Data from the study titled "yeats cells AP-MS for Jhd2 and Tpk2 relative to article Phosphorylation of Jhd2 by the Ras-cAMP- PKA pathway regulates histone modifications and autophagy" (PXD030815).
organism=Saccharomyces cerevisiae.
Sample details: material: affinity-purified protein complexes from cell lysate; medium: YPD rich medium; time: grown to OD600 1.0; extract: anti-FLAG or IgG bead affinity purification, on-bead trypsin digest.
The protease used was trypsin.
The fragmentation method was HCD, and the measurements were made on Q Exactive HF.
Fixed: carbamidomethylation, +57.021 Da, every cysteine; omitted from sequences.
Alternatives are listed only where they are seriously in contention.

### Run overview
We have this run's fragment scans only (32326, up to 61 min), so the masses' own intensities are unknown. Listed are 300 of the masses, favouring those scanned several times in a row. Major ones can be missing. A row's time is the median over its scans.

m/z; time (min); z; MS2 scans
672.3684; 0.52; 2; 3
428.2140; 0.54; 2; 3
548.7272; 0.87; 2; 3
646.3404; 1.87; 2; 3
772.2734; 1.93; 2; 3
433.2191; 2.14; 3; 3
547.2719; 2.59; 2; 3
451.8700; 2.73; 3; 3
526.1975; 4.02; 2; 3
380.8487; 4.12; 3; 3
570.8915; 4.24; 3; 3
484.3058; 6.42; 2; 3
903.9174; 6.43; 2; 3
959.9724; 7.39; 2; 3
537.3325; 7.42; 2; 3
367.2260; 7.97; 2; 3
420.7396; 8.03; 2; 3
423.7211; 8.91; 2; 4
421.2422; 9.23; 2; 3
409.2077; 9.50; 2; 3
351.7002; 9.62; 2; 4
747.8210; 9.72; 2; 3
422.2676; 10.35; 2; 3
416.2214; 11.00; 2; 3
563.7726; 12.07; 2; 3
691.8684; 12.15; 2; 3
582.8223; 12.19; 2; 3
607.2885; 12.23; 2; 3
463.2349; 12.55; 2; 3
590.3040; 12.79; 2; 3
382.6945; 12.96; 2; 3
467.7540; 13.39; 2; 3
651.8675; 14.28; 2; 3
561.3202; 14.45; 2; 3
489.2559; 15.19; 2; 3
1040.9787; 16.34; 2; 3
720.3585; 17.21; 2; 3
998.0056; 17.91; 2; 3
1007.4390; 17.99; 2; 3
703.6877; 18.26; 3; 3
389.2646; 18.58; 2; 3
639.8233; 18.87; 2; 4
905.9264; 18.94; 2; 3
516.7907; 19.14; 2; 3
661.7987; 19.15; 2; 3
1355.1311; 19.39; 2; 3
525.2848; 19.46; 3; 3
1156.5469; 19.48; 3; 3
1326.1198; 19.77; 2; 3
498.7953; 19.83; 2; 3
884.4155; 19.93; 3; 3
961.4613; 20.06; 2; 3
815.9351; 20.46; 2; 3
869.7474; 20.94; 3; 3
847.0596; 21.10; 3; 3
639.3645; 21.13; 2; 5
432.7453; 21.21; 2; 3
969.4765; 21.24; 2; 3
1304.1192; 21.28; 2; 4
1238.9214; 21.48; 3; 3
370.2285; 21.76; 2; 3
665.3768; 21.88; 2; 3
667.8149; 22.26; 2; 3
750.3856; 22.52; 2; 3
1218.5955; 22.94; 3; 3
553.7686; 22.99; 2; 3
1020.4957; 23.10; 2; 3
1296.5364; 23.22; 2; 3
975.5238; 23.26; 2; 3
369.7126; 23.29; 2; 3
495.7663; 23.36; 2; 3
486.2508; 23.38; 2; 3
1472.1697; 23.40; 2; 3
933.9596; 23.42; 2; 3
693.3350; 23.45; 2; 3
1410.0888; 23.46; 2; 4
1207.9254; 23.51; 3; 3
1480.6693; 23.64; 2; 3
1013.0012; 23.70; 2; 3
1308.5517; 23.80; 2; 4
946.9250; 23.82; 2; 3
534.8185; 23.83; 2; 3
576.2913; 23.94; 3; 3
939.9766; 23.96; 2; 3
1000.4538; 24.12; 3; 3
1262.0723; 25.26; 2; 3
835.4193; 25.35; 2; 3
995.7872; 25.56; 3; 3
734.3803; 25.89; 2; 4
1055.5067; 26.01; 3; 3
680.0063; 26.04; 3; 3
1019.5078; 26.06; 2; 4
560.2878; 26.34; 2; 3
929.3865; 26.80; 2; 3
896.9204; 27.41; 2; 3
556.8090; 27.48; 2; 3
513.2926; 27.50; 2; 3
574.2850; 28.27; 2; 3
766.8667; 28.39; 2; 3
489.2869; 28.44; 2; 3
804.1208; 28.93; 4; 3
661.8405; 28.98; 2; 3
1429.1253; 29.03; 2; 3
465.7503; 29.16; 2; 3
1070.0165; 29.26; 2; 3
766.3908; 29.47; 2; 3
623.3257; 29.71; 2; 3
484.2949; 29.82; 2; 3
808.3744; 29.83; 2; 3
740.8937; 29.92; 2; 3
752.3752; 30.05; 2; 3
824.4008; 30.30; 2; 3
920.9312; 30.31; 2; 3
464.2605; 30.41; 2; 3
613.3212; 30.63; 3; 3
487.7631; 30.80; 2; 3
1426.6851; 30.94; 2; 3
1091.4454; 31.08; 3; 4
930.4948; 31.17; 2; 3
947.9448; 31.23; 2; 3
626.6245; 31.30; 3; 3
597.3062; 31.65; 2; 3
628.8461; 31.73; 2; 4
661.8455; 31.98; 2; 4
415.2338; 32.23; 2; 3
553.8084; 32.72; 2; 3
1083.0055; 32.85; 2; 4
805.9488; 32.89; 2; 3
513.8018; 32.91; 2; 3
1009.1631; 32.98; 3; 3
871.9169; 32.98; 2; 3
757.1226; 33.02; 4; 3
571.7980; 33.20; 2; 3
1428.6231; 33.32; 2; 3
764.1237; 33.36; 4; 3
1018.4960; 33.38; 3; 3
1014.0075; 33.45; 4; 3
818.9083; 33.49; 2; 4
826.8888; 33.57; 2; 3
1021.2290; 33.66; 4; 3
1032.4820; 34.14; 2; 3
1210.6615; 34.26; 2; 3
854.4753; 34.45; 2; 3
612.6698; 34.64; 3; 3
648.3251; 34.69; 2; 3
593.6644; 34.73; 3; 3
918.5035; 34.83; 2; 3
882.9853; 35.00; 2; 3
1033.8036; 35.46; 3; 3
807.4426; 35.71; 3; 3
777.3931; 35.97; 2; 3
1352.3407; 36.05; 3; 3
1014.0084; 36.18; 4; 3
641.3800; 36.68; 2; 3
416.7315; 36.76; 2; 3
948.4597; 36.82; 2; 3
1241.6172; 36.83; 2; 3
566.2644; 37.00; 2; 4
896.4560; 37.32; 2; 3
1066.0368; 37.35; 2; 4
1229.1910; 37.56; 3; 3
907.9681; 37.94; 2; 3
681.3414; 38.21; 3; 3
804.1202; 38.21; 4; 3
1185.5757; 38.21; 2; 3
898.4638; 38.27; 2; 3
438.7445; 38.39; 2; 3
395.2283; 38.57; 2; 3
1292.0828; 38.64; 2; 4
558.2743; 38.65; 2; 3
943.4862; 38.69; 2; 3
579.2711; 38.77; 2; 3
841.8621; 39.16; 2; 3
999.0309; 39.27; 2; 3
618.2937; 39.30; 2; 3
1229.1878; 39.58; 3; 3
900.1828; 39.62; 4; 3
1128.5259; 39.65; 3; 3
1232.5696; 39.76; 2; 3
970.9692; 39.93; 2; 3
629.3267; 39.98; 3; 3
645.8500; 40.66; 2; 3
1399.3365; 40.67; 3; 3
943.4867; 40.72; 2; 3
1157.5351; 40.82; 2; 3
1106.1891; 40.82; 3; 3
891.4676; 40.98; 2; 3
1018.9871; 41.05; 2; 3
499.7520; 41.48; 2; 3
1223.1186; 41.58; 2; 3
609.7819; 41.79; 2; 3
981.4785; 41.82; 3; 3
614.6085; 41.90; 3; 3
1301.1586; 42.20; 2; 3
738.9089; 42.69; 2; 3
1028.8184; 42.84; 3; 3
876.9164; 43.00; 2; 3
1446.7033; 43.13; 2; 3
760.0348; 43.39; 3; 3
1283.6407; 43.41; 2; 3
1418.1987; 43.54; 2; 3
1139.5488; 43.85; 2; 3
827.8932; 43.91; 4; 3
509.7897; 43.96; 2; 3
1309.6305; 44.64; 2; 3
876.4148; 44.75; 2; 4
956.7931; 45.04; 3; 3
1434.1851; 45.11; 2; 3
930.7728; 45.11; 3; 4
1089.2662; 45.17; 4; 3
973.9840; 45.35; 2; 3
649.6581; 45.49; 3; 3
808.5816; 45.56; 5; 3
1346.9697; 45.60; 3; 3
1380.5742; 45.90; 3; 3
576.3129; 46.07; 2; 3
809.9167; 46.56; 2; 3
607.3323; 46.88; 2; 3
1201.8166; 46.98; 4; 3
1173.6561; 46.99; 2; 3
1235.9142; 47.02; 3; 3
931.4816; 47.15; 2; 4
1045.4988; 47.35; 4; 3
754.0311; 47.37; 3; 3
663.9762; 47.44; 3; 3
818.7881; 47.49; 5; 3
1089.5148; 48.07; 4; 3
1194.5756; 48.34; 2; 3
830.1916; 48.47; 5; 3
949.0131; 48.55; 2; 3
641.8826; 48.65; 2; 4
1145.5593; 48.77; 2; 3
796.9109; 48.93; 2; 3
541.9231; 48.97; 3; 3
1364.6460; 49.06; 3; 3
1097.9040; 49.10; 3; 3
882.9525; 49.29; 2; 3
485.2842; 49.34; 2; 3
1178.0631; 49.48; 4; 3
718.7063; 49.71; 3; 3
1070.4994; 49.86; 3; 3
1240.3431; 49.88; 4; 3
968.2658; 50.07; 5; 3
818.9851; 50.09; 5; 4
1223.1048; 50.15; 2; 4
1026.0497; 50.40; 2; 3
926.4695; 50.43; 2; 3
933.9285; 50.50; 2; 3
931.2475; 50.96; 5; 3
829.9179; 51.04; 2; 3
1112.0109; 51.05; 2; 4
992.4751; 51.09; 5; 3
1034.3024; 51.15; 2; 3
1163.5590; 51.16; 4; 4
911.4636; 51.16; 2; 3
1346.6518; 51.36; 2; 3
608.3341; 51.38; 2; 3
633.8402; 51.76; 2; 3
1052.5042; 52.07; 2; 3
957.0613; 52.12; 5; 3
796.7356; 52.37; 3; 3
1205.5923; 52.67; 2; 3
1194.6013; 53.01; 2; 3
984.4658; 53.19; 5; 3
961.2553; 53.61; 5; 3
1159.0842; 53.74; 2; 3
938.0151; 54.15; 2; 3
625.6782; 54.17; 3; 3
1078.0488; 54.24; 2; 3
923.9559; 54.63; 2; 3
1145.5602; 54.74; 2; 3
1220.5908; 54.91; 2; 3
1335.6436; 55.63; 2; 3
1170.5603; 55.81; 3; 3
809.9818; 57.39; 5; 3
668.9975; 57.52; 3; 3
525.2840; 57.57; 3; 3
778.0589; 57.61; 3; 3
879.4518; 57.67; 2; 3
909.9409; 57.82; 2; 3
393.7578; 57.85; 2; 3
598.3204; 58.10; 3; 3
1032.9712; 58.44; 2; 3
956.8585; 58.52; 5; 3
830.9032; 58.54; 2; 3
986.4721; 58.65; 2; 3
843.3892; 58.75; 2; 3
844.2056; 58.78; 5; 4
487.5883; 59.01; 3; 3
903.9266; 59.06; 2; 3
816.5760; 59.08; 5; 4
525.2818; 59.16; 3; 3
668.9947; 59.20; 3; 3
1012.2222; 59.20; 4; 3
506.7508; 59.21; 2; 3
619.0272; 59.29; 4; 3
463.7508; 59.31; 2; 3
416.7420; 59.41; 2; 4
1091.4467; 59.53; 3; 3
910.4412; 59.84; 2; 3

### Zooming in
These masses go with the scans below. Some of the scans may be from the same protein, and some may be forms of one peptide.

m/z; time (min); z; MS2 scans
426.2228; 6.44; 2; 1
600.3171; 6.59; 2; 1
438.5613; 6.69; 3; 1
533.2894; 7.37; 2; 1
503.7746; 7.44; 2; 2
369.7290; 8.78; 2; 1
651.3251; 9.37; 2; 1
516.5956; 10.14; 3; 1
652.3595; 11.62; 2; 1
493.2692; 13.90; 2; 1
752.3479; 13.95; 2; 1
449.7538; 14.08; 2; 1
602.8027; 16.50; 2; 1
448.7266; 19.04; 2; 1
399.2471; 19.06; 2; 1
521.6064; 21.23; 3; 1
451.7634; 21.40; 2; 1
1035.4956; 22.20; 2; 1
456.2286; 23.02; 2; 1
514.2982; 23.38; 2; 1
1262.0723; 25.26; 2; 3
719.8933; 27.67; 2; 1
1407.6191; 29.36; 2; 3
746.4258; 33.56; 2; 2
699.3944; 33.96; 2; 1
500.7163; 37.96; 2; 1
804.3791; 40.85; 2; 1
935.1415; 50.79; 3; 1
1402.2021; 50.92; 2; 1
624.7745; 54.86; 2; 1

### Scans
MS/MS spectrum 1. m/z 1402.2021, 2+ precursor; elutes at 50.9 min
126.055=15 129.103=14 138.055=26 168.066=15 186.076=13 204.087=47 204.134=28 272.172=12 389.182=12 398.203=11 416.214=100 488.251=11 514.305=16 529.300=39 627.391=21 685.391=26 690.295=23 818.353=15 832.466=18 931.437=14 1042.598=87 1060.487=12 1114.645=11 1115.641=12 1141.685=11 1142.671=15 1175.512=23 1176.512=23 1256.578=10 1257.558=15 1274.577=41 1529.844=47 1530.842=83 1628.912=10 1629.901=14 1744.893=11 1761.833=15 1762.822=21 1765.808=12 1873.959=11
Proposed peptide: STEEKDQLEDVPYQVPLFGVLPDGK 0.99
From: Protein TMA108 (TMA108, P40462)
Peaks accounted for: 129.103 -> y1-H2O; 204.134 -> y2; 389.182 -> internal PYQ; 398.203 -> y4-H2O; 416.214 -> y4; 488.251 -> internal VPYQ; 514.305 -> internal PLFGV; 529.300 -> y5; 627.391 -> internal PLFGVL; 685.391 -> y7; 690.295 -> b6; 818.353 -> b7; 832.466 -> y8; 931.437 -> b8; 1042.598 -> y10; 1060.487 -> b9; 1175.512 -> b10; 1176.512 -> b10 isotope; 1256.578 -> b11-H2O; 1257.558 -> b11-NH3; 1274.577 -> b11; 1529.844 -> y14; 1530.842 -> y14 isotope; 1628.912 -> y15; 1761.833 -> b15; 1762.822 -> b15 isotope

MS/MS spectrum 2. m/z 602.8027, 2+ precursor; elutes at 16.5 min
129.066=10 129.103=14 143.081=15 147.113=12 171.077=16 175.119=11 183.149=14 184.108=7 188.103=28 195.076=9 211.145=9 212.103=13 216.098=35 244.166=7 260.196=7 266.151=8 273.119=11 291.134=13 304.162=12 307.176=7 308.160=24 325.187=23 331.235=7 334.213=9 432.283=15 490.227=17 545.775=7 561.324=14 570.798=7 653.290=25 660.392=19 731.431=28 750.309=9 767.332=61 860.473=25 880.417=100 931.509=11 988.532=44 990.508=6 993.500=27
Proposed peptide: NPILNYGEER 0.99
From: Tryptophan synthase (TRP5, P00931)
Peaks accounted for: 175.119 -> y1; 183.149 -> internal PI-CO; 184.108 -> a2; 195.076 -> b2-NH3; 211.145 -> internal PI; 212.103 -> b2; 304.162 -> y2; 307.176 -> b3-H2O; 308.160 -> b3-NH3; 325.187 -> b3; 490.227 -> y4; 653.290 -> y5; 750.309 -> y6-NH3; 767.332 -> y6; 880.417 -> y7; 993.500 -> y8

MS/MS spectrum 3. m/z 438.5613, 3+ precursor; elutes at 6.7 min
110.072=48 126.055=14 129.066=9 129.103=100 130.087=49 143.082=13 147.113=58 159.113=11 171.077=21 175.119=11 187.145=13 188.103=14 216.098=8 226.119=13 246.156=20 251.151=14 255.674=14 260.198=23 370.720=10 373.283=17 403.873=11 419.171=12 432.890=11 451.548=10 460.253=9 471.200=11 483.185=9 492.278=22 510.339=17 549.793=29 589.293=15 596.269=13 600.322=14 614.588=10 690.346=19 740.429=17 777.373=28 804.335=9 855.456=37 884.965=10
Proposed peptide: NTDKDTEHLIK 0.99
From: UTP--glucose-1-phosphate uridylyltransferase (UGP1, P32861)
Peaks accounted for: 110.072 -> immonium H; 129.103 -> y1-H2O; 130.087 -> y1-NH3; 147.113 -> y1; 187.145 -> y3^2; 188.103 -> a2; 216.098 -> b2; 251.151 -> internal HL; 255.674 -> y4^2; 260.198 -> y2; 370.720 -> y6^2; 373.283 -> y3; 432.890 -> precursor-NH3^3; 471.200 -> b8^2; 483.185 -> internal DTEH; 492.278 -> y8^2; 510.339 -> y4; 549.793 -> y9^2; 600.322 -> y10^2; 740.429 -> y6; 804.335 -> b7; 855.456 -> y7

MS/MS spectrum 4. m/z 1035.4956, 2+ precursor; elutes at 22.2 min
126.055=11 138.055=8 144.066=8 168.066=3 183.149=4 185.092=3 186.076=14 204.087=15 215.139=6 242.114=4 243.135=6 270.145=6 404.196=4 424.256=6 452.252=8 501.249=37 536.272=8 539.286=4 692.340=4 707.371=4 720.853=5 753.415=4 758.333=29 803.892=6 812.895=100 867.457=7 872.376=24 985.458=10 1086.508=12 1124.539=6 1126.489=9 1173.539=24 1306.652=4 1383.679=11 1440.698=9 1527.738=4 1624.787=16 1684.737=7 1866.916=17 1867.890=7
Proposed peptide: LEPSGPISTINPCPPCK with O-linked sugar of composition HexNAc1 (+203.079 Da) (unlocalised) 0.90
Peaks accounted for: 138.055 -> HexNAc fragment; 144.066 -> HexNAc fragment; 168.066 -> HexNAc-2H2O; 185.092 -> internal PS; 186.076 -> HexNAc-H2O; 204.087 -> HexNAc; 215.139 -> a2; 242.114 -> internal PSG; 243.135 -> b2; 404.196 -> y3; 452.252 -> internal PSGPI; 501.249 -> y4; 539.286 -> internal PSGPIS; 692.340 -> y12^2; 720.853 -> y13^2; 758.333 -> y6; 803.892 -> y15-H2O^2; 812.895 -> y15^2; 872.376 -> y7; 985.458 -> y8; 1086.508 -> y9; 1173.539 -> y10; 1383.679 -> y12; 1440.698 -> y13; 1527.738 -> y14; 1624.787 -> y15; 1866.916 -> Y0

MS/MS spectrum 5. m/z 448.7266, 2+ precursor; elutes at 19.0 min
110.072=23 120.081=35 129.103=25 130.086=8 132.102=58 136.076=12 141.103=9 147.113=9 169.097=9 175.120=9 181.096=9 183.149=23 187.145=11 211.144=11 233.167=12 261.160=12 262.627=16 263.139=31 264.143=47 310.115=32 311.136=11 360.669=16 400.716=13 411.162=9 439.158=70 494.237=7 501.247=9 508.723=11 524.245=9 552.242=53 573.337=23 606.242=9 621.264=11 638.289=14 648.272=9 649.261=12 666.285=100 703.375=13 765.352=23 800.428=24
Proposed peptide: DGHEINVL 0.99
From: UTP--glucose-1-phosphate uridylyltransferase (UGP1, P32861)
Peaks accounted for: 110.072 -> immonium H; 132.102 -> y1; 310.115 -> b3; 411.162 -> a4; 439.158 -> b4; 494.237 -> internal HEIN; 524.245 -> a5; 552.242 -> b5; 638.289 -> a6; 648.272 -> b6-H2O; 649.261 -> b6-NH3; 666.285 -> b6; 765.352 -> b7

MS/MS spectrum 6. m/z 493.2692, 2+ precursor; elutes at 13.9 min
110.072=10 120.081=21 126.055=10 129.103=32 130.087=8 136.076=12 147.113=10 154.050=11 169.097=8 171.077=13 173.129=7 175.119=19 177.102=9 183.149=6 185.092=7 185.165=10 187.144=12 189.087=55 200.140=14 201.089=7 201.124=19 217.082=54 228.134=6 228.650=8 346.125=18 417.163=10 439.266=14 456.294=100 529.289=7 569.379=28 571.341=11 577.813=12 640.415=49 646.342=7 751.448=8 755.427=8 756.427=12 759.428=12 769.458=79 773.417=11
Proposed peptide: SEEALPAIR 0.99
From: V-type proton ATPase subunit E (VMA4, P22203)
Peaks accounted for: 169.097 -> internal PA; 175.119 -> y1; 189.087 -> a2; 201.089 -> internal EA; 217.082 -> b2; 228.650 -> y4^2; 346.125 -> b3; 417.163 -> b4; 439.266 -> y4-NH3; 456.294 -> y4; 569.379 -> y5; 640.415 -> y6; 751.448 -> y7-H2O; 769.458 -> y7

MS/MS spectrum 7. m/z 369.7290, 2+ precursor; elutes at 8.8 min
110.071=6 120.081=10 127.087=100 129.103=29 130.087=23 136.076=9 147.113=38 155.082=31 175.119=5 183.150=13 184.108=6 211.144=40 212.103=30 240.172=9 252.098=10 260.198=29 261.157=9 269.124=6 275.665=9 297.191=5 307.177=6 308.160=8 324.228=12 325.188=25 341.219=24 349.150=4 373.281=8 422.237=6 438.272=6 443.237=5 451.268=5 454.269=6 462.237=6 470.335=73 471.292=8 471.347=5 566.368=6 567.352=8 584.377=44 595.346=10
Proposed peptide: GPNPLIK 0.99
From: UTP--glucose-1-phosphate uridylyltransferase (UGP1, P32861)
Peaks accounted for: 127.087 -> a2; 129.103 -> y1-H2O; 130.087 -> y1-NH3; 147.113 -> y1; 155.082 -> b2; 183.150 -> internal PL-CO; 184.108 -> internal PN-CO; 211.144 -> internal PL; 212.103 -> internal PN; 252.098 -> b3-NH3; 260.198 -> y2; 269.124 -> b3; 324.228 -> internal PLI; 325.188 -> internal NPL; 341.219 -> y6^2; 349.150 -> b4-NH3; 373.281 -> y3; 438.272 -> internal NPLI; 462.237 -> b5-NH3; 470.335 -> y4; 567.352 -> y5-NH3; 584.377 -> y5

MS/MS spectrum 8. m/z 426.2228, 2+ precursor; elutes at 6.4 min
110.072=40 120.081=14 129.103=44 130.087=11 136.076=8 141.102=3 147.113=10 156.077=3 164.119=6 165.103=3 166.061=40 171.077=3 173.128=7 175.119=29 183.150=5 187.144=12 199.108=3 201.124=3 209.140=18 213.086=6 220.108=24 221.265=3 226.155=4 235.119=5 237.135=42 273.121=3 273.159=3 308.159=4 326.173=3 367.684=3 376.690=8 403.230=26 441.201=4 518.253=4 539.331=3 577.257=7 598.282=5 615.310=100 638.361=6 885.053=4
Proposed peptide: VHPDIDR 0.99
From: Eukaryotic translation initiation factor 6 (TIF6, Q12522)
Peaks accounted for: 110.072 -> immonium H; 175.119 -> y1; 209.140 -> a2; 213.086 -> internal PD; 235.119 -> internal HP; 237.135 -> b2; 273.121 -> y2-NH3; 308.159 -> y5^2; 326.173 -> internal PDI; 367.684 -> y6-H2O^2; 376.690 -> y6^2; 403.230 -> y3; 441.201 -> internal PDID; 518.253 -> y4; 598.282 -> y5-NH3; 615.310 -> y5

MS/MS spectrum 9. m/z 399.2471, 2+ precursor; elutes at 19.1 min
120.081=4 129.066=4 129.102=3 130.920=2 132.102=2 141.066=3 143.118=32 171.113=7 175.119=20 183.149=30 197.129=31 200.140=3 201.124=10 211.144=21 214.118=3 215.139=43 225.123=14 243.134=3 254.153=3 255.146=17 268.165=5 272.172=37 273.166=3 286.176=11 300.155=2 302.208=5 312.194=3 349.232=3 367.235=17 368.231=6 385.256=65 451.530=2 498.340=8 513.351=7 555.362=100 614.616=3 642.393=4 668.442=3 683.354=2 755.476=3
Proposed peptide: ELGILPR 0.99
From: Dihydroxy-acid dehydratase, mitochondrial (ILV3, P39522)
Peaks accounted for: 143.118 -> internal LG-CO; 171.113 -> internal LG; 175.119 -> y1; 183.149 -> internal LP-CO; 211.144 -> internal LP; 215.139 -> a2; 225.123 -> b2-H2O; 243.134 -> b2; 255.146 -> y2-NH3; 272.172 -> y2; 300.155 -> b3; 368.231 -> y3-NH3; 385.256 -> y3; 498.340 -> y4; 555.362 -> y5; 668.442 -> y6

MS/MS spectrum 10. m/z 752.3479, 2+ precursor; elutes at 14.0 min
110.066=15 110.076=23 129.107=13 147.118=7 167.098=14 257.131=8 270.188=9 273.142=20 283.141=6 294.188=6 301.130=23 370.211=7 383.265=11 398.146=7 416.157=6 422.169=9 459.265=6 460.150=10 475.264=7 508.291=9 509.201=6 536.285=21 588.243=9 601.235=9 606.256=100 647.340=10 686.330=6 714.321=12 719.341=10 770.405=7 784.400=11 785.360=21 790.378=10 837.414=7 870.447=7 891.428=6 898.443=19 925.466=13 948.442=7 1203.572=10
Proposed peptide: HYDANIAIPSCDK 0.99
From: Dihydroxy-acid dehydratase, mitochondrial (ILV3, P39522)
Peaks accounted for: 301.130 -> b2; 370.211 -> internal ANIA; 398.146 -> b3-H2O; 416.157 -> b3; 422.169 -> y3; 460.150 -> internal PSCD; 509.201 -> y4; 588.243 -> y5-H2O; 601.235 -> b5; 606.256 -> y5; 686.330 -> a6; 714.321 -> b6; 719.341 -> y6; 785.360 -> b7; 790.378 -> y7; 870.447 -> a8; 898.443 -> b8; 1203.572 -> y11

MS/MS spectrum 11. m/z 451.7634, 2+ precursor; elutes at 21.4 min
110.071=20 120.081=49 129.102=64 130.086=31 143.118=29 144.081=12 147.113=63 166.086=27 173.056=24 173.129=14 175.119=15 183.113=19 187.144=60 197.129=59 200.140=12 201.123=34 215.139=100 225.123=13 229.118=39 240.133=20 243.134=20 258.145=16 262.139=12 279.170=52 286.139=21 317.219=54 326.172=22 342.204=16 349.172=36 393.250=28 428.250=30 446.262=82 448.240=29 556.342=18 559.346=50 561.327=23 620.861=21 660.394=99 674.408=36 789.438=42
Proposed peptide: IDLLVSDK 0.99
From: Dihydroxy-acid dehydratase, mitochondrial (ILV3, P39522)
Peaks accounted for: 129.102 -> y1-H2O; 130.086 -> y1-NH3; 147.113 -> y1; 201.123 -> a2; 229.118 -> b2; 262.139 -> y2; 342.204 -> b3; 349.172 -> y3; 448.240 -> y4; 561.327 -> y5; 674.408 -> y6; 789.438 -> y7

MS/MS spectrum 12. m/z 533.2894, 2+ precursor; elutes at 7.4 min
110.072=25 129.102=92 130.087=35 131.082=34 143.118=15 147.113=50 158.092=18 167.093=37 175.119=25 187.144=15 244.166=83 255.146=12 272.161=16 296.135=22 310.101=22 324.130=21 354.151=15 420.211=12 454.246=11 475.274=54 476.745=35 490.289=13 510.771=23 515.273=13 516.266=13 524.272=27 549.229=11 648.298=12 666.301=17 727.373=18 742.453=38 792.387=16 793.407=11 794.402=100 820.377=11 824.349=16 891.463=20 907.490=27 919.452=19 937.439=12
Proposed peptide: LPQLSQHDK 0.70
From: Protein phosphatase PP2A regulatory subunit B (CDC55, Q00362), if the peptide is right
Peaks accounted for: 110.072 -> immonium H; 129.102 -> y1-H2O; 130.087 -> y1-NH3; 147.113 -> y1; 476.745 -> y8^2; 727.373 -> y6; 891.463 -> a8; 919.452 -> b8

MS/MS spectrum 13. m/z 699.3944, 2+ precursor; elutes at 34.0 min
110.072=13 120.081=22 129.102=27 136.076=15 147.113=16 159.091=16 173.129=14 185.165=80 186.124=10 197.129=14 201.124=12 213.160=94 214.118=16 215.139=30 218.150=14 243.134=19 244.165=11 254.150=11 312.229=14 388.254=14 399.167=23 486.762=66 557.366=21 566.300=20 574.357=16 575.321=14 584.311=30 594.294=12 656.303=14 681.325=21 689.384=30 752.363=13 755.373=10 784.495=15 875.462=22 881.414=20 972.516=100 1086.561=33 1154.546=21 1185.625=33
Proposed peptide: IVVNPWDSVAVAK 0.99
From: Trehalose-phosphatase (TPS2, P31688)
Peaks accounted for: 129.102 -> y1-H2O; 147.113 -> y1; 159.091 -> immonium W; 185.165 -> a2; 186.124 -> internal VN-CO; 201.124 -> y2-NH3; 213.160 -> b2; 214.118 -> internal VN; 218.150 -> y2; 312.229 -> b3; 388.254 -> y4; 399.167 -> internal PWD; 486.762 -> y9^2; 574.357 -> y6; 584.311 -> y11-H2O^2; 656.303 -> internal PWDSVA; 689.384 -> y7; 875.462 -> y8; 972.516 -> y9; 1086.561 -> y10; 1185.625 -> y11

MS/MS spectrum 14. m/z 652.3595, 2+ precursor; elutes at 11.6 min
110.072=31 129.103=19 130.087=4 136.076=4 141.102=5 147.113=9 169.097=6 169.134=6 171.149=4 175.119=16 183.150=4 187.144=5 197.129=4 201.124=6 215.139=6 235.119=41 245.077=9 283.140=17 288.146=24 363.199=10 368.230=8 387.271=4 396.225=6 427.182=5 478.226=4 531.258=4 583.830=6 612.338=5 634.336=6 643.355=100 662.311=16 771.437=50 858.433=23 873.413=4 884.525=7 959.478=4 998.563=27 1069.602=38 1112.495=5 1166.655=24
Proposed peptide: HPANLPASEVLR 0.99
From: Acetolactate synthase small subunit, mitochondrial (ILV6, P25605)
Peaks accounted for: 110.072 -> immonium H; 141.102 -> internal PA-CO; 169.097 -> internal PA; 175.119 -> y1; 235.119 -> b2; 283.140 -> internal PAN; 288.146 -> b3-H2O; 387.271 -> y3; 396.225 -> internal PANL; 583.830 -> y11^2; 643.355 -> precursor-H2O^2; 771.437 -> y7; 884.525 -> y8; 998.563 -> y9; 1069.602 -> y10; 1166.655 -> y11

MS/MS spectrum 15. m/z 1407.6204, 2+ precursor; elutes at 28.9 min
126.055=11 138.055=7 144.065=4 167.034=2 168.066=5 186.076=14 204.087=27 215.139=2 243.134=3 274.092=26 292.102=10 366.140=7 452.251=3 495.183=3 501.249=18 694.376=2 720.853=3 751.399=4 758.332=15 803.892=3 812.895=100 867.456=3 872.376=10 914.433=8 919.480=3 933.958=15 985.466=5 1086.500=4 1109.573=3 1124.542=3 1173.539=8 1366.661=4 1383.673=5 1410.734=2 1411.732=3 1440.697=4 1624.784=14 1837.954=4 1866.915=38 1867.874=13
Proposed peptide: LEPSGPISTINPCPPCK with O-linked sugar of composition HexNAc1Hex1NeuAc2 (+947.323 Da) (unlocalised) 0.90
Peaks accounted for: 138.055 -> HexNAc fragment; 144.065 -> HexNAc fragment; 168.066 -> HexNAc-2H2O; 186.076 -> HexNAc-H2O; 204.087 -> HexNAc; 215.139 -> a2; 243.134 -> b2; 274.092 -> NeuAc-H2O; 292.102 -> NeuAc; 366.140 -> HexHexNAc; 452.251 -> internal PSGPI; 501.249 -> y4; 694.376 -> b7; 720.853 -> y13^2; 758.332 -> y6; 803.892 -> y15-H2O^2; 812.895 -> y15^2; 872.376 -> y7; 933.958 -> Y0^2; 985.466 -> y8; 1086.500 -> y9; 1109.573 -> b11; 1173.539 -> y10; 1366.661 -> b13; 1383.673 -> y12; 1440.697 -> y13; 1624.784 -> y15; 1866.915 -> Y0

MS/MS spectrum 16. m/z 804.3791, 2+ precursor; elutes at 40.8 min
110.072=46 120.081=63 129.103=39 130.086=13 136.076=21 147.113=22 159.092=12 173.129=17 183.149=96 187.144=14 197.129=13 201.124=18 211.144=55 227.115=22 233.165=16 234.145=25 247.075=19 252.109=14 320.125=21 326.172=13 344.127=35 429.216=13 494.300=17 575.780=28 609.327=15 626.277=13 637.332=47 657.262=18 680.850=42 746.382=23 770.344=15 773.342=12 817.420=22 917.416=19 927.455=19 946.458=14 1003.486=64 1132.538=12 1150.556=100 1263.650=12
Proposed peptide: FGDFGGQYVPEALHA 0.55
From: Tryptophan synthase (TRP5, P00931), if the peptide is right
Peaks accounted for: 110.072 -> immonium H; 120.081 -> immonium F; 136.076 -> immonium Y; 227.115 -> y2; 320.125 -> b3; 326.172 -> internal VPE; 637.332 -> y6

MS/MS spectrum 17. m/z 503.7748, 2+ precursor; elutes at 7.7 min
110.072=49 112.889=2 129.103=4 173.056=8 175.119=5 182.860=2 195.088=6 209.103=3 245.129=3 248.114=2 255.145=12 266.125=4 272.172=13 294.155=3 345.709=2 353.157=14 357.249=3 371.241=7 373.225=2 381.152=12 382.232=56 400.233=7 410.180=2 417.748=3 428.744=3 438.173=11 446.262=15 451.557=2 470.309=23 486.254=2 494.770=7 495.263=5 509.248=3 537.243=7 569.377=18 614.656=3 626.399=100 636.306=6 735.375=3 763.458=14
Proposed peptide: DGAHGVVVPR 0.99
From: UTP--glucose-1-phosphate uridylyltransferase (UGP1, P32861)
Peaks accounted for: 110.072 -> immonium H; 173.056 -> b2; 175.119 -> y1; 195.088 -> internal HG; 209.103 -> internal AH; 255.145 -> y2-NH3; 266.125 -> internal GAH; 272.172 -> y2; 294.155 -> internal HGV; 353.157 -> a4; 371.241 -> y3; 381.152 -> b4; 382.232 -> y7^2; 410.180 -> a5; 417.748 -> y8^2; 438.173 -> b5; 446.262 -> y9^2; 470.309 -> y4; 494.770 -> precursor-H2O^2; 495.263 -> precursor-NH3^2; 509.248 -> a6; 537.243 -> b6; 569.377 -> y5; 626.399 -> y6; 636.306 -> b7; 735.375 -> b8; 763.458 -> y7

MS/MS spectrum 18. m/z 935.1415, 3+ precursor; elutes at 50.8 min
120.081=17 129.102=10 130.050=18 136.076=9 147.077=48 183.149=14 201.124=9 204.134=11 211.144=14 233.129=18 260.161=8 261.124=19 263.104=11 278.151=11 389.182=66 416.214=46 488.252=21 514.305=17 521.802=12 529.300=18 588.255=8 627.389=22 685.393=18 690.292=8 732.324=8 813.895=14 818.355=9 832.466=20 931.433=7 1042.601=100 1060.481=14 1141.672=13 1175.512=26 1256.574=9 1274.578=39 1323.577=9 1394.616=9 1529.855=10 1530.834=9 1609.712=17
The same neutral mass as scan 1, in a different charge state and at about the same time. The peaks in common include that scan's b11, y2, y4, y5, y7, y8, y10 and y14.
Proposed peptide: STEEKDQLEDVPYQVPLFGVLPDGK 0.99
From: Protein TMA108 (TMA108, P40462)
Peaks accounted for: 120.081 -> immonium F; 129.102 -> y1-H2O; 136.076 -> immonium Y; 183.149 -> internal PL-CO; 204.134 -> y2; 211.144 -> internal PL; 233.129 -> internal PY-CO; 261.124 -> internal PY; 389.182 -> internal PYQ; 416.214 -> y4; 488.252 -> internal VPYQ; 514.305 -> internal PLFGV; 521.802 -> y10^2; 529.300 -> y5; 588.255 -> b10^2; 627.389 -> internal PLFGVL; 685.393 -> y7; 690.292 -> b6; 818.355 -> b7; 832.466 -> y8; 931.433 -> b8; 1042.601 -> y10; 1060.481 -> b9; 1141.672 -> y11; 1175.512 -> b10; 1256.574 -> b11-H2O; 1274.578 -> b11; 1529.855 -> y14

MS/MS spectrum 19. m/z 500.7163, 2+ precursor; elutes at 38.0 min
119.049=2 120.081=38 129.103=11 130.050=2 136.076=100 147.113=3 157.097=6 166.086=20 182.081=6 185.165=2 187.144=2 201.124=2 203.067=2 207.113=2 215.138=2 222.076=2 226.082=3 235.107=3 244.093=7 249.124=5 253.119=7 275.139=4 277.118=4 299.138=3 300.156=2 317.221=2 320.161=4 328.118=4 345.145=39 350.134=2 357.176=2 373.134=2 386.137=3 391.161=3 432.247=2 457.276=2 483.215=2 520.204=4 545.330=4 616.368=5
Proposed peptide: FENELDSF 0.98
From: UTP--glucose-1-phosphate uridylyltransferase (UGP1, P32861)
Peaks accounted for: 120.081 -> immonium F; 166.086 -> y1; 235.107 -> y2-H2O; 249.124 -> a2; 253.119 -> y2; 277.118 -> b2; 350.134 -> y3-H2O; 357.176 -> internal NEL; 373.134 -> internal ENE; 391.161 -> b3; 520.204 -> b4

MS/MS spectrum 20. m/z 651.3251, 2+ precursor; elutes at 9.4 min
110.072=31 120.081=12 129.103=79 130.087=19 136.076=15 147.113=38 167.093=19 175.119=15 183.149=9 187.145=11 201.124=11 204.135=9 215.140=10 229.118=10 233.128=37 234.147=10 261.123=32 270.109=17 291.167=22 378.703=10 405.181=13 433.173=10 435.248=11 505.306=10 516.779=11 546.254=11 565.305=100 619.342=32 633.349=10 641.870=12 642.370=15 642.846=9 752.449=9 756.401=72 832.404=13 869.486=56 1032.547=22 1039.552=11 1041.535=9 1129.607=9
Proposed peptide: GDPYLHNTIGSK 0.99
From: Golgi to ER traffic protein 4 (GET4, Q12125)
Peaks accounted for: 110.072 -> immonium H; 129.103 -> y1-H2O; 130.087 -> y1-NH3; 136.076 -> immonium Y; 147.113 -> y1; 187.145 -> internal TI-CO; 215.140 -> internal TI; 233.128 -> internal PY-CO; 234.147 -> y2; 261.123 -> internal PY; 270.109 -> b3; 291.167 -> y3; 378.703 -> y7^2; 405.181 -> a4; 433.173 -> b4; 435.248 -> y8^2; 516.779 -> y9^2; 546.254 -> b5; 565.305 -> y10^2; 619.342 -> y6; 756.401 -> y7; 869.486 -> y8; 1032.547 -> y9; 1129.607 -> y10

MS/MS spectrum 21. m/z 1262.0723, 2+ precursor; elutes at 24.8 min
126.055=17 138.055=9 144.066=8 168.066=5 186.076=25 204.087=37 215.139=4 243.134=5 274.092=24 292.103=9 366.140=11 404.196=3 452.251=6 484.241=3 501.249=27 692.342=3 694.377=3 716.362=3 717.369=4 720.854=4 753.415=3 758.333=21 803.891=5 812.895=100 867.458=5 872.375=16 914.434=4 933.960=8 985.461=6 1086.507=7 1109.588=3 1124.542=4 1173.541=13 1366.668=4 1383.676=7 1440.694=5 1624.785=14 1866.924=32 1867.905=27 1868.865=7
Proposed peptide: LEPSGPISTINPCPPCK plus O-linked sugar of composition HexNAc1Hex1NeuAc1 (+656.228 Da), site not determined 0.90
Peaks accounted for: 138.055 -> HexNAc fragment; 144.066 -> HexNAc fragment; 168.066 -> HexNAc-2H2O; 186.076 -> HexNAc-H2O; 204.087 -> HexNAc; 215.139 -> a2; 243.134 -> b2; 274.092 -> NeuAc-H2O; 292.103 -> NeuAc; 366.140 -> HexHexNAc; 404.196 -> y3; 452.251 -> internal PSGPI; 484.241 -> b5; 501.249 -> y4; 692.342 -> y12^2; 694.377 -> b7; 720.854 -> y13^2; 758.333 -> y6; 803.891 -> y15-H2O^2; 812.895 -> y15^2; 872.375 -> y7; 933.960 -> Y0^2; 985.461 -> y8; 1086.507 -> y9; 1109.588 -> b11; 1173.541 -> y10; 1366.668 -> b13; 1383.676 -> y12; 1440.694 -> y13; 1624.785 -> y15; 1866.924 -> Y0

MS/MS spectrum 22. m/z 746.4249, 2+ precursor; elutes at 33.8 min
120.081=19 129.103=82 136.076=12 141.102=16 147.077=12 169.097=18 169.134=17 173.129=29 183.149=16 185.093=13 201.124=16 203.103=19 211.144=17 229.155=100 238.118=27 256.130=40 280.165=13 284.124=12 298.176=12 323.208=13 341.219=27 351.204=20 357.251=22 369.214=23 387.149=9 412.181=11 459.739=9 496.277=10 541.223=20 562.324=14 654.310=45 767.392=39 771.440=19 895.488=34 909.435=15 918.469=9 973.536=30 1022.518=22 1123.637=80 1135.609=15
Proposed peptide: APSLPEGQEIIKPL 0.98
From: Dihydroxy-acid dehydratase, mitochondrial (ILV3, P39522)
Peaks accounted for: 141.102 -> a2; 169.097 -> b2; 173.129 -> internal SL-CO; 185.093 -> internal PS; 201.124 -> internal SL; 211.144 -> y2-H2O; 229.155 -> y2; 238.118 -> b3-H2O; 256.130 -> b3; 280.165 -> internal PSL-H2O; 284.124 -> internal PEG; 298.176 -> internal PSL; 341.219 -> a4; 351.204 -> b4-H2O; 357.251 -> y3; 369.214 -> b4; 412.181 -> internal PEGQ; 541.223 -> internal PEGQE; 562.324 -> y10^2; 654.310 -> internal PEGQEI; 909.435 -> b9; 1022.518 -> b10; 1123.637 -> y10; 1135.609 -> b11

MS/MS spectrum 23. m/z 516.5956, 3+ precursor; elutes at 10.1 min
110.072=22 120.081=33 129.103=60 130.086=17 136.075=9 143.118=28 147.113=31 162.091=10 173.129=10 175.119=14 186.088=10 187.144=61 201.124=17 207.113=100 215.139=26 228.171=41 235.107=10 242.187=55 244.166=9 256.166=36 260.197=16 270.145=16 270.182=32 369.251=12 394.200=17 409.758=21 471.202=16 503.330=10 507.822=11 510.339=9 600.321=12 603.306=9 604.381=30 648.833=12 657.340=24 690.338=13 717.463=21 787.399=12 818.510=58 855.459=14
Relative to scan 3, this peptide measures about 234.10 Da heavier. Recurring here: scan 3's y1, y2, y3^2, y4, y7 and y10^2.
Proposed peptide: SFNTDKDTEHLIK 0.99
From: UTP--glucose-1-phosphate uridylyltransferase (UGP1, P32861)
Peaks accounted for: 110.072 -> immonium H; 120.081 -> immonium F; 129.103 -> y1-H2O; 130.086 -> y1-NH3; 147.113 -> y1; 187.144 -> y3^2; 207.113 -> a2; 235.107 -> b2; 242.187 -> y2-H2O; 260.197 -> y2; 510.339 -> y4; 600.321 -> y10^2; 657.340 -> y11^2; 855.459 -> y7

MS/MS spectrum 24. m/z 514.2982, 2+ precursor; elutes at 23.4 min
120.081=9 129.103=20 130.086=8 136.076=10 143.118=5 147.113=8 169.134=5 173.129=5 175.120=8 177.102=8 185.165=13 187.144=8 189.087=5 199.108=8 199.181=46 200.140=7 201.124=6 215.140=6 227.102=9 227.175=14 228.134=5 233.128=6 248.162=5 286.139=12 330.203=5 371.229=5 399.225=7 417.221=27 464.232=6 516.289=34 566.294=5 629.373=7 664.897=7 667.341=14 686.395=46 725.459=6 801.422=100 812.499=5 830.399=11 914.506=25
Proposed peptide: ILDGLVGANR 0.99
From: Trehalose-phosphatase (TPS2, P31688)
Peaks accounted for: 175.120 -> y1; 199.181 -> a2; 227.175 -> b2; 228.134 -> internal VGA; 286.139 -> internal LDG; 371.229 -> a4; 399.225 -> b4; 417.221 -> y4; 516.289 -> y5; 629.373 -> y6; 686.395 -> y7; 801.422 -> y8; 914.506 -> y9

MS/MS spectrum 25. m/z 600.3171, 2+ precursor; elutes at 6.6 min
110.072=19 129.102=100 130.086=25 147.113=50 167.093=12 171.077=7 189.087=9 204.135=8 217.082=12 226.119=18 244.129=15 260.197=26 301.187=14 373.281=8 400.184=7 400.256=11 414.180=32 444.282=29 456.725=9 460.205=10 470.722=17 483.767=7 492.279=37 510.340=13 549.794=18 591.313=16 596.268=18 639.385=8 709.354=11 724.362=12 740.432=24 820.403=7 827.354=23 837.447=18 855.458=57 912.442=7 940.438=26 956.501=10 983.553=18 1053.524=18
Relative to scan 3, this peptide measures about 114.04 Da lighter. Shared peaks include scan 3's y1, y2, y3, y4, y6, y7, y8^2 and y9^2. Shifted by that mass, divided by the ion's charge: that scan's b8^2 to 414.180 (b7^2 here).
Proposed peptide: TDKDTEHLIK 0.99
From: UTP--glucose-1-phosphate uridylyltransferase (UGP1, P32861)
Peaks accounted for: 110.072 -> immonium H; 129.102 -> y1-H2O; 130.086 -> y1-NH3; 147.113 -> y1; 189.087 -> a2; 217.082 -> b2; 244.129 -> internal DK; 260.197 -> y2; 373.281 -> y3; 414.180 -> b7^2; 460.205 -> b4; 470.722 -> b8^2; 483.767 -> y8-NH3^2; 492.279 -> y8^2; 510.340 -> y4; 549.794 -> y9^2; 591.313 -> precursor-H2O^2; 639.385 -> y5; 740.432 -> y6; 827.354 -> b7; 837.447 -> y7-H2O; 855.458 -> y7; 912.442 -> a8; 940.438 -> b8; 983.553 -> y8; 1053.524 -> b9

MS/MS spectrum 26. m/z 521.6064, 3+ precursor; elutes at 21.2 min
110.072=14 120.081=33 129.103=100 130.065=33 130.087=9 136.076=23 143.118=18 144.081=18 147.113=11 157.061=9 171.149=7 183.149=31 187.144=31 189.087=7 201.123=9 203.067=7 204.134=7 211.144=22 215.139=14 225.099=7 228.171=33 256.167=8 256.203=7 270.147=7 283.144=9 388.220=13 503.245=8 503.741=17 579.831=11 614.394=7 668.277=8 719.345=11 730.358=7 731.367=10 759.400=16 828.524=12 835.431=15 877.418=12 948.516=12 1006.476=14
Proposed peptide: SDTTPLIGDFKPSGK 0.99
From: Dihydroxy-acid dehydratase, mitochondrial (ILV3, P39522)
Peaks accounted for: 120.081 -> immonium F; 129.103 -> y1-H2O; 130.087 -> y1-NH3; 147.113 -> y1; 203.067 -> b2; 204.134 -> y2; 388.220 -> y4; 579.831 -> y11^2; 835.431 -> y8; 948.516 -> y9

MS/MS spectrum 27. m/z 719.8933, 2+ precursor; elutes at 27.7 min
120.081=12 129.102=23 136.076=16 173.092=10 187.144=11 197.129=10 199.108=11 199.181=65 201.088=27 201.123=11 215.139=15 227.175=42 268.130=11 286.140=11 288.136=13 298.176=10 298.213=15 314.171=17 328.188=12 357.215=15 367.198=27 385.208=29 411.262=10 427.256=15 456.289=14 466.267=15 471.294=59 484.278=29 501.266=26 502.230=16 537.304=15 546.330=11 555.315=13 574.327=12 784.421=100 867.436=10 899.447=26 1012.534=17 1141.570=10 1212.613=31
Proposed peptide: LIAELDPSEPNLK 0.99
From: Golgi to ER traffic protein 4 (GET4, Q12125)
Peaks accounted for: 129.102 -> y1-H2O; 173.092 -> internal AE-CO; 199.181 -> a2; 201.088 -> internal AE; 227.175 -> b2; 298.213 -> b3; 314.171 -> internal IAE; 357.215 -> y3-NH3; 427.256 -> b4; 471.294 -> y4; 784.421 -> y7; 899.447 -> y8; 1012.534 -> y9; 1141.570 -> y10; 1212.613 -> y11

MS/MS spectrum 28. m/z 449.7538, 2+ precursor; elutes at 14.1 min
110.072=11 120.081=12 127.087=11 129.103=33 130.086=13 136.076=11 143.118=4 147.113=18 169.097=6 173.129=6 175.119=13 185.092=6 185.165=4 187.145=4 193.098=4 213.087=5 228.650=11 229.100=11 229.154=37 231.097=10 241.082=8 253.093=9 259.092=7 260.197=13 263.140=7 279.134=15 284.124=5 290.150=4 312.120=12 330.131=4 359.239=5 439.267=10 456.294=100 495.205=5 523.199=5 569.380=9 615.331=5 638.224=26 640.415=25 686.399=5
Compared with scan 6, this peptide measures about 87.03 Da lighter. Shared peaks include that scan's y1, y4, y4^2, y5 and y6. Shifted by that mass: that scan's b3 to 259.092 (b2 here), b4 to 330.131 (b3 here).
Proposed peptide: EEALPAIR 0.99
From: V-type proton ATPase subunit E (VMA4, P22203)
Peaks accounted for: 169.097 -> internal PA; 175.119 -> y1; 228.650 -> y4^2; 231.097 -> a2; 241.082 -> b2-H2O; 259.092 -> b2; 312.120 -> b3-H2O; 330.131 -> b3; 359.239 -> y3; 439.267 -> y4-NH3; 456.294 -> y4; 569.380 -> y5; 640.415 -> y6

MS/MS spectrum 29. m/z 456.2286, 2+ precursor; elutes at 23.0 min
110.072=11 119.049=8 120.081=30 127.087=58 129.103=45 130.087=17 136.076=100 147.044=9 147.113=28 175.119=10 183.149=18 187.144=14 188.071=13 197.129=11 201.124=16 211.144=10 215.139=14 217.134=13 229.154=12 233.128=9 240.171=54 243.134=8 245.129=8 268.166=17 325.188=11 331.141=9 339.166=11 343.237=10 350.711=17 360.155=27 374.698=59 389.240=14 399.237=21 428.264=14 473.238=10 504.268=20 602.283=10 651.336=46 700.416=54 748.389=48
Proposed peptide: YPFDLEK 0.99
From: Vacuolar protein sorting-associated protein 74 (VPS74, Q06385)
Peaks accounted for: 120.081 -> immonium F; 129.103 -> y1-H2O; 130.087 -> y1-NH3; 136.076 -> immonium Y; 147.113 -> y1; 215.139 -> internal LE-CO; 217.134 -> internal PF-CO; 233.128 -> a2; 243.134 -> internal LE; 245.129 -> internal PF; 360.155 -> internal PFD; 374.698 -> y6^2; 389.240 -> y3; 473.238 -> internal PFDL; 504.268 -> y4; 602.283 -> internal PFDLE; 651.336 -> y5; 748.389 -> y6

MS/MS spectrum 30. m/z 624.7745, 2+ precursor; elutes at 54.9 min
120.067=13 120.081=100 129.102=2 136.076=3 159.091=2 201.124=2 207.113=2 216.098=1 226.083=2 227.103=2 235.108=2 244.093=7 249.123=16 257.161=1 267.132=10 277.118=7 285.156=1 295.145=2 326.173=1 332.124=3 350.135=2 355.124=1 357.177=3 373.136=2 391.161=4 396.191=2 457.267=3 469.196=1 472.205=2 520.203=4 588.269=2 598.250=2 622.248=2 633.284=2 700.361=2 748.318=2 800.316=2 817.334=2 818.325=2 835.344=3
Against scan 19, this peptide measures about 248.12 Da heavier. Shared peaks include scan 19's b2, b3 and b4.
Proposed peptide: FENELDSFFT 0.99
From: UTP--glucose-1-phosphate uridylyltransferase (UGP1, P32861)
Peaks accounted for: 120.067 -> y1; 120.081 -> immonium F; 207.113 -> internal SF-CO; 216.098 -> internal EN-CO; 226.083 -> internal EN-H2O; 235.108 -> internal SF; 244.093 -> internal EN; 249.123 -> a2; 267.132 -> y2; 277.118 -> b2; 295.145 -> internal FF; 332.124 -> internal DSF-H2O; 350.135 -> internal DSF; 355.124 -> internal ENE-H2O; 357.177 -> internal NEL; 373.136 -> internal ENE; 391.161 -> b3; 396.191 -> y3-H2O; 472.205 -> internal NELD; 520.203 -> b4; 598.250 -> y5-H2O; 633.284 -> b5; 748.318 -> b6; 817.334 -> b7-H2O; 818.325 -> b7-NH3; 835.344 -> b7

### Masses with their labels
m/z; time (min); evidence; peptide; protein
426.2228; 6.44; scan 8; VHPDIDR; TIF6
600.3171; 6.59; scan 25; TDKDTEHLIK; UGP1
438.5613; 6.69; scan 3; NTDKDTEHLIK; UGP1
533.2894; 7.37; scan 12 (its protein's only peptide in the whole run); LPQLSQHDK (uncertain); CDC55, if the peptide is right (rests on one peptide)
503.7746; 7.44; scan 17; DGAHGVVVPR; UGP1
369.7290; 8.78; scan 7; GPNPLIK; UGP1
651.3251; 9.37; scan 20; GDPYLHNTIGSK; GET4
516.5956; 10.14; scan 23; SFNTDKDTEHLIK; UGP1
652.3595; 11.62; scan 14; HPANLPASEVLR; ILV6
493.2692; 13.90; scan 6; SEEALPAIR; VMA4
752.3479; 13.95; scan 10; HYDANIAIPSCDK; ILV3
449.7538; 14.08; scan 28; EEALPAIR; VMA4
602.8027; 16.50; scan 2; NPILNYGEER; TRP5
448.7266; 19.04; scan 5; DGHEINVL; UGP1
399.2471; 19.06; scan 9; ELGILPR; ILV3
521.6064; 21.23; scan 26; SDTTPLIGDFKPSGK; ILV3
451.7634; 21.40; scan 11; IDLLVSDK; ILV3
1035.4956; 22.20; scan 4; LEPSGPISTINPCPPCK, carrying O-linked sugar of composition HexNAc1 (+203.079 Da) at an undetermined site; -
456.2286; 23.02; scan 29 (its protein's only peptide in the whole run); YPFDLEK; VPS74 (rests on one peptide)
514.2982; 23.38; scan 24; ILDGLVGANR; TPS2
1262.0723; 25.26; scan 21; LEPSGPISTINPCPPCK and O-linked sugar of composition HexNAc1Hex1NeuAc1 (+656.228 Da), position not fixed by the fragments; -
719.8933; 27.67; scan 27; LIAELDPSEPNLK; GET4
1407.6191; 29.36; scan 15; LEPSGPISTINPCPPCK with O-linked sugar of composition HexNAc1Hex1NeuAc2 (+947.323 Da) (unlocalised); -
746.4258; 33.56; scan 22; APSLPEGQEIIKPL; ILV3
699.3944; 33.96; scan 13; IVVNPWDSVAVAK; TPS2
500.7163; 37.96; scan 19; FENELDSF; UGP1
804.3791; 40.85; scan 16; FGDFGGQYVPEALHA (uncertain); TRP5, if the peptide is right
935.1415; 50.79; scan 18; STEEKDQLEDVPYQVPLFGVLPDGK; TMA108
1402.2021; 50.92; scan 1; STEEKDQLEDVPYQVPLFGVLPDGK; TMA108
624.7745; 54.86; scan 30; FENELDSFFT; UGP1

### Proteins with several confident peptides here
- Scans 3, 5, 7, 17, 19, 23, 25 and 30: 8 peptides of UTP--glucose-1-phosphate uridylyltransferase (UGP1, P32861). These scans cover residues 48-57, 160-172, 351-358, 372-381 and 416-422 of its 499 residues.
- Scans 6 and 28: 2 peptides of V-type proton ATPase subunit E (VMA4, P22203). These scans cover residues 211-219 of its 233 residues.
- Scans 9, 10, 11, 22 and 26: 5 peptides of Dihydroxy-acid dehydratase, mitochondrial (ILV3, P39522). These scans cover residues 133-145, 270-276, 324-338, 382-395 and 539-546 of its 585 residues.
- Scans 13 and 24: 2 peptides of Trehalose-phosphatase (TPS2, P31688). These scans cover residues 248-257 and 489-501 of its 896 residues.
- Scans 20 and 27: 2 peptides of Golgi to ER traffic protein 4 (GET4, Q12125). These scans cover residues 101-113 and 132-143 of its 312 residues.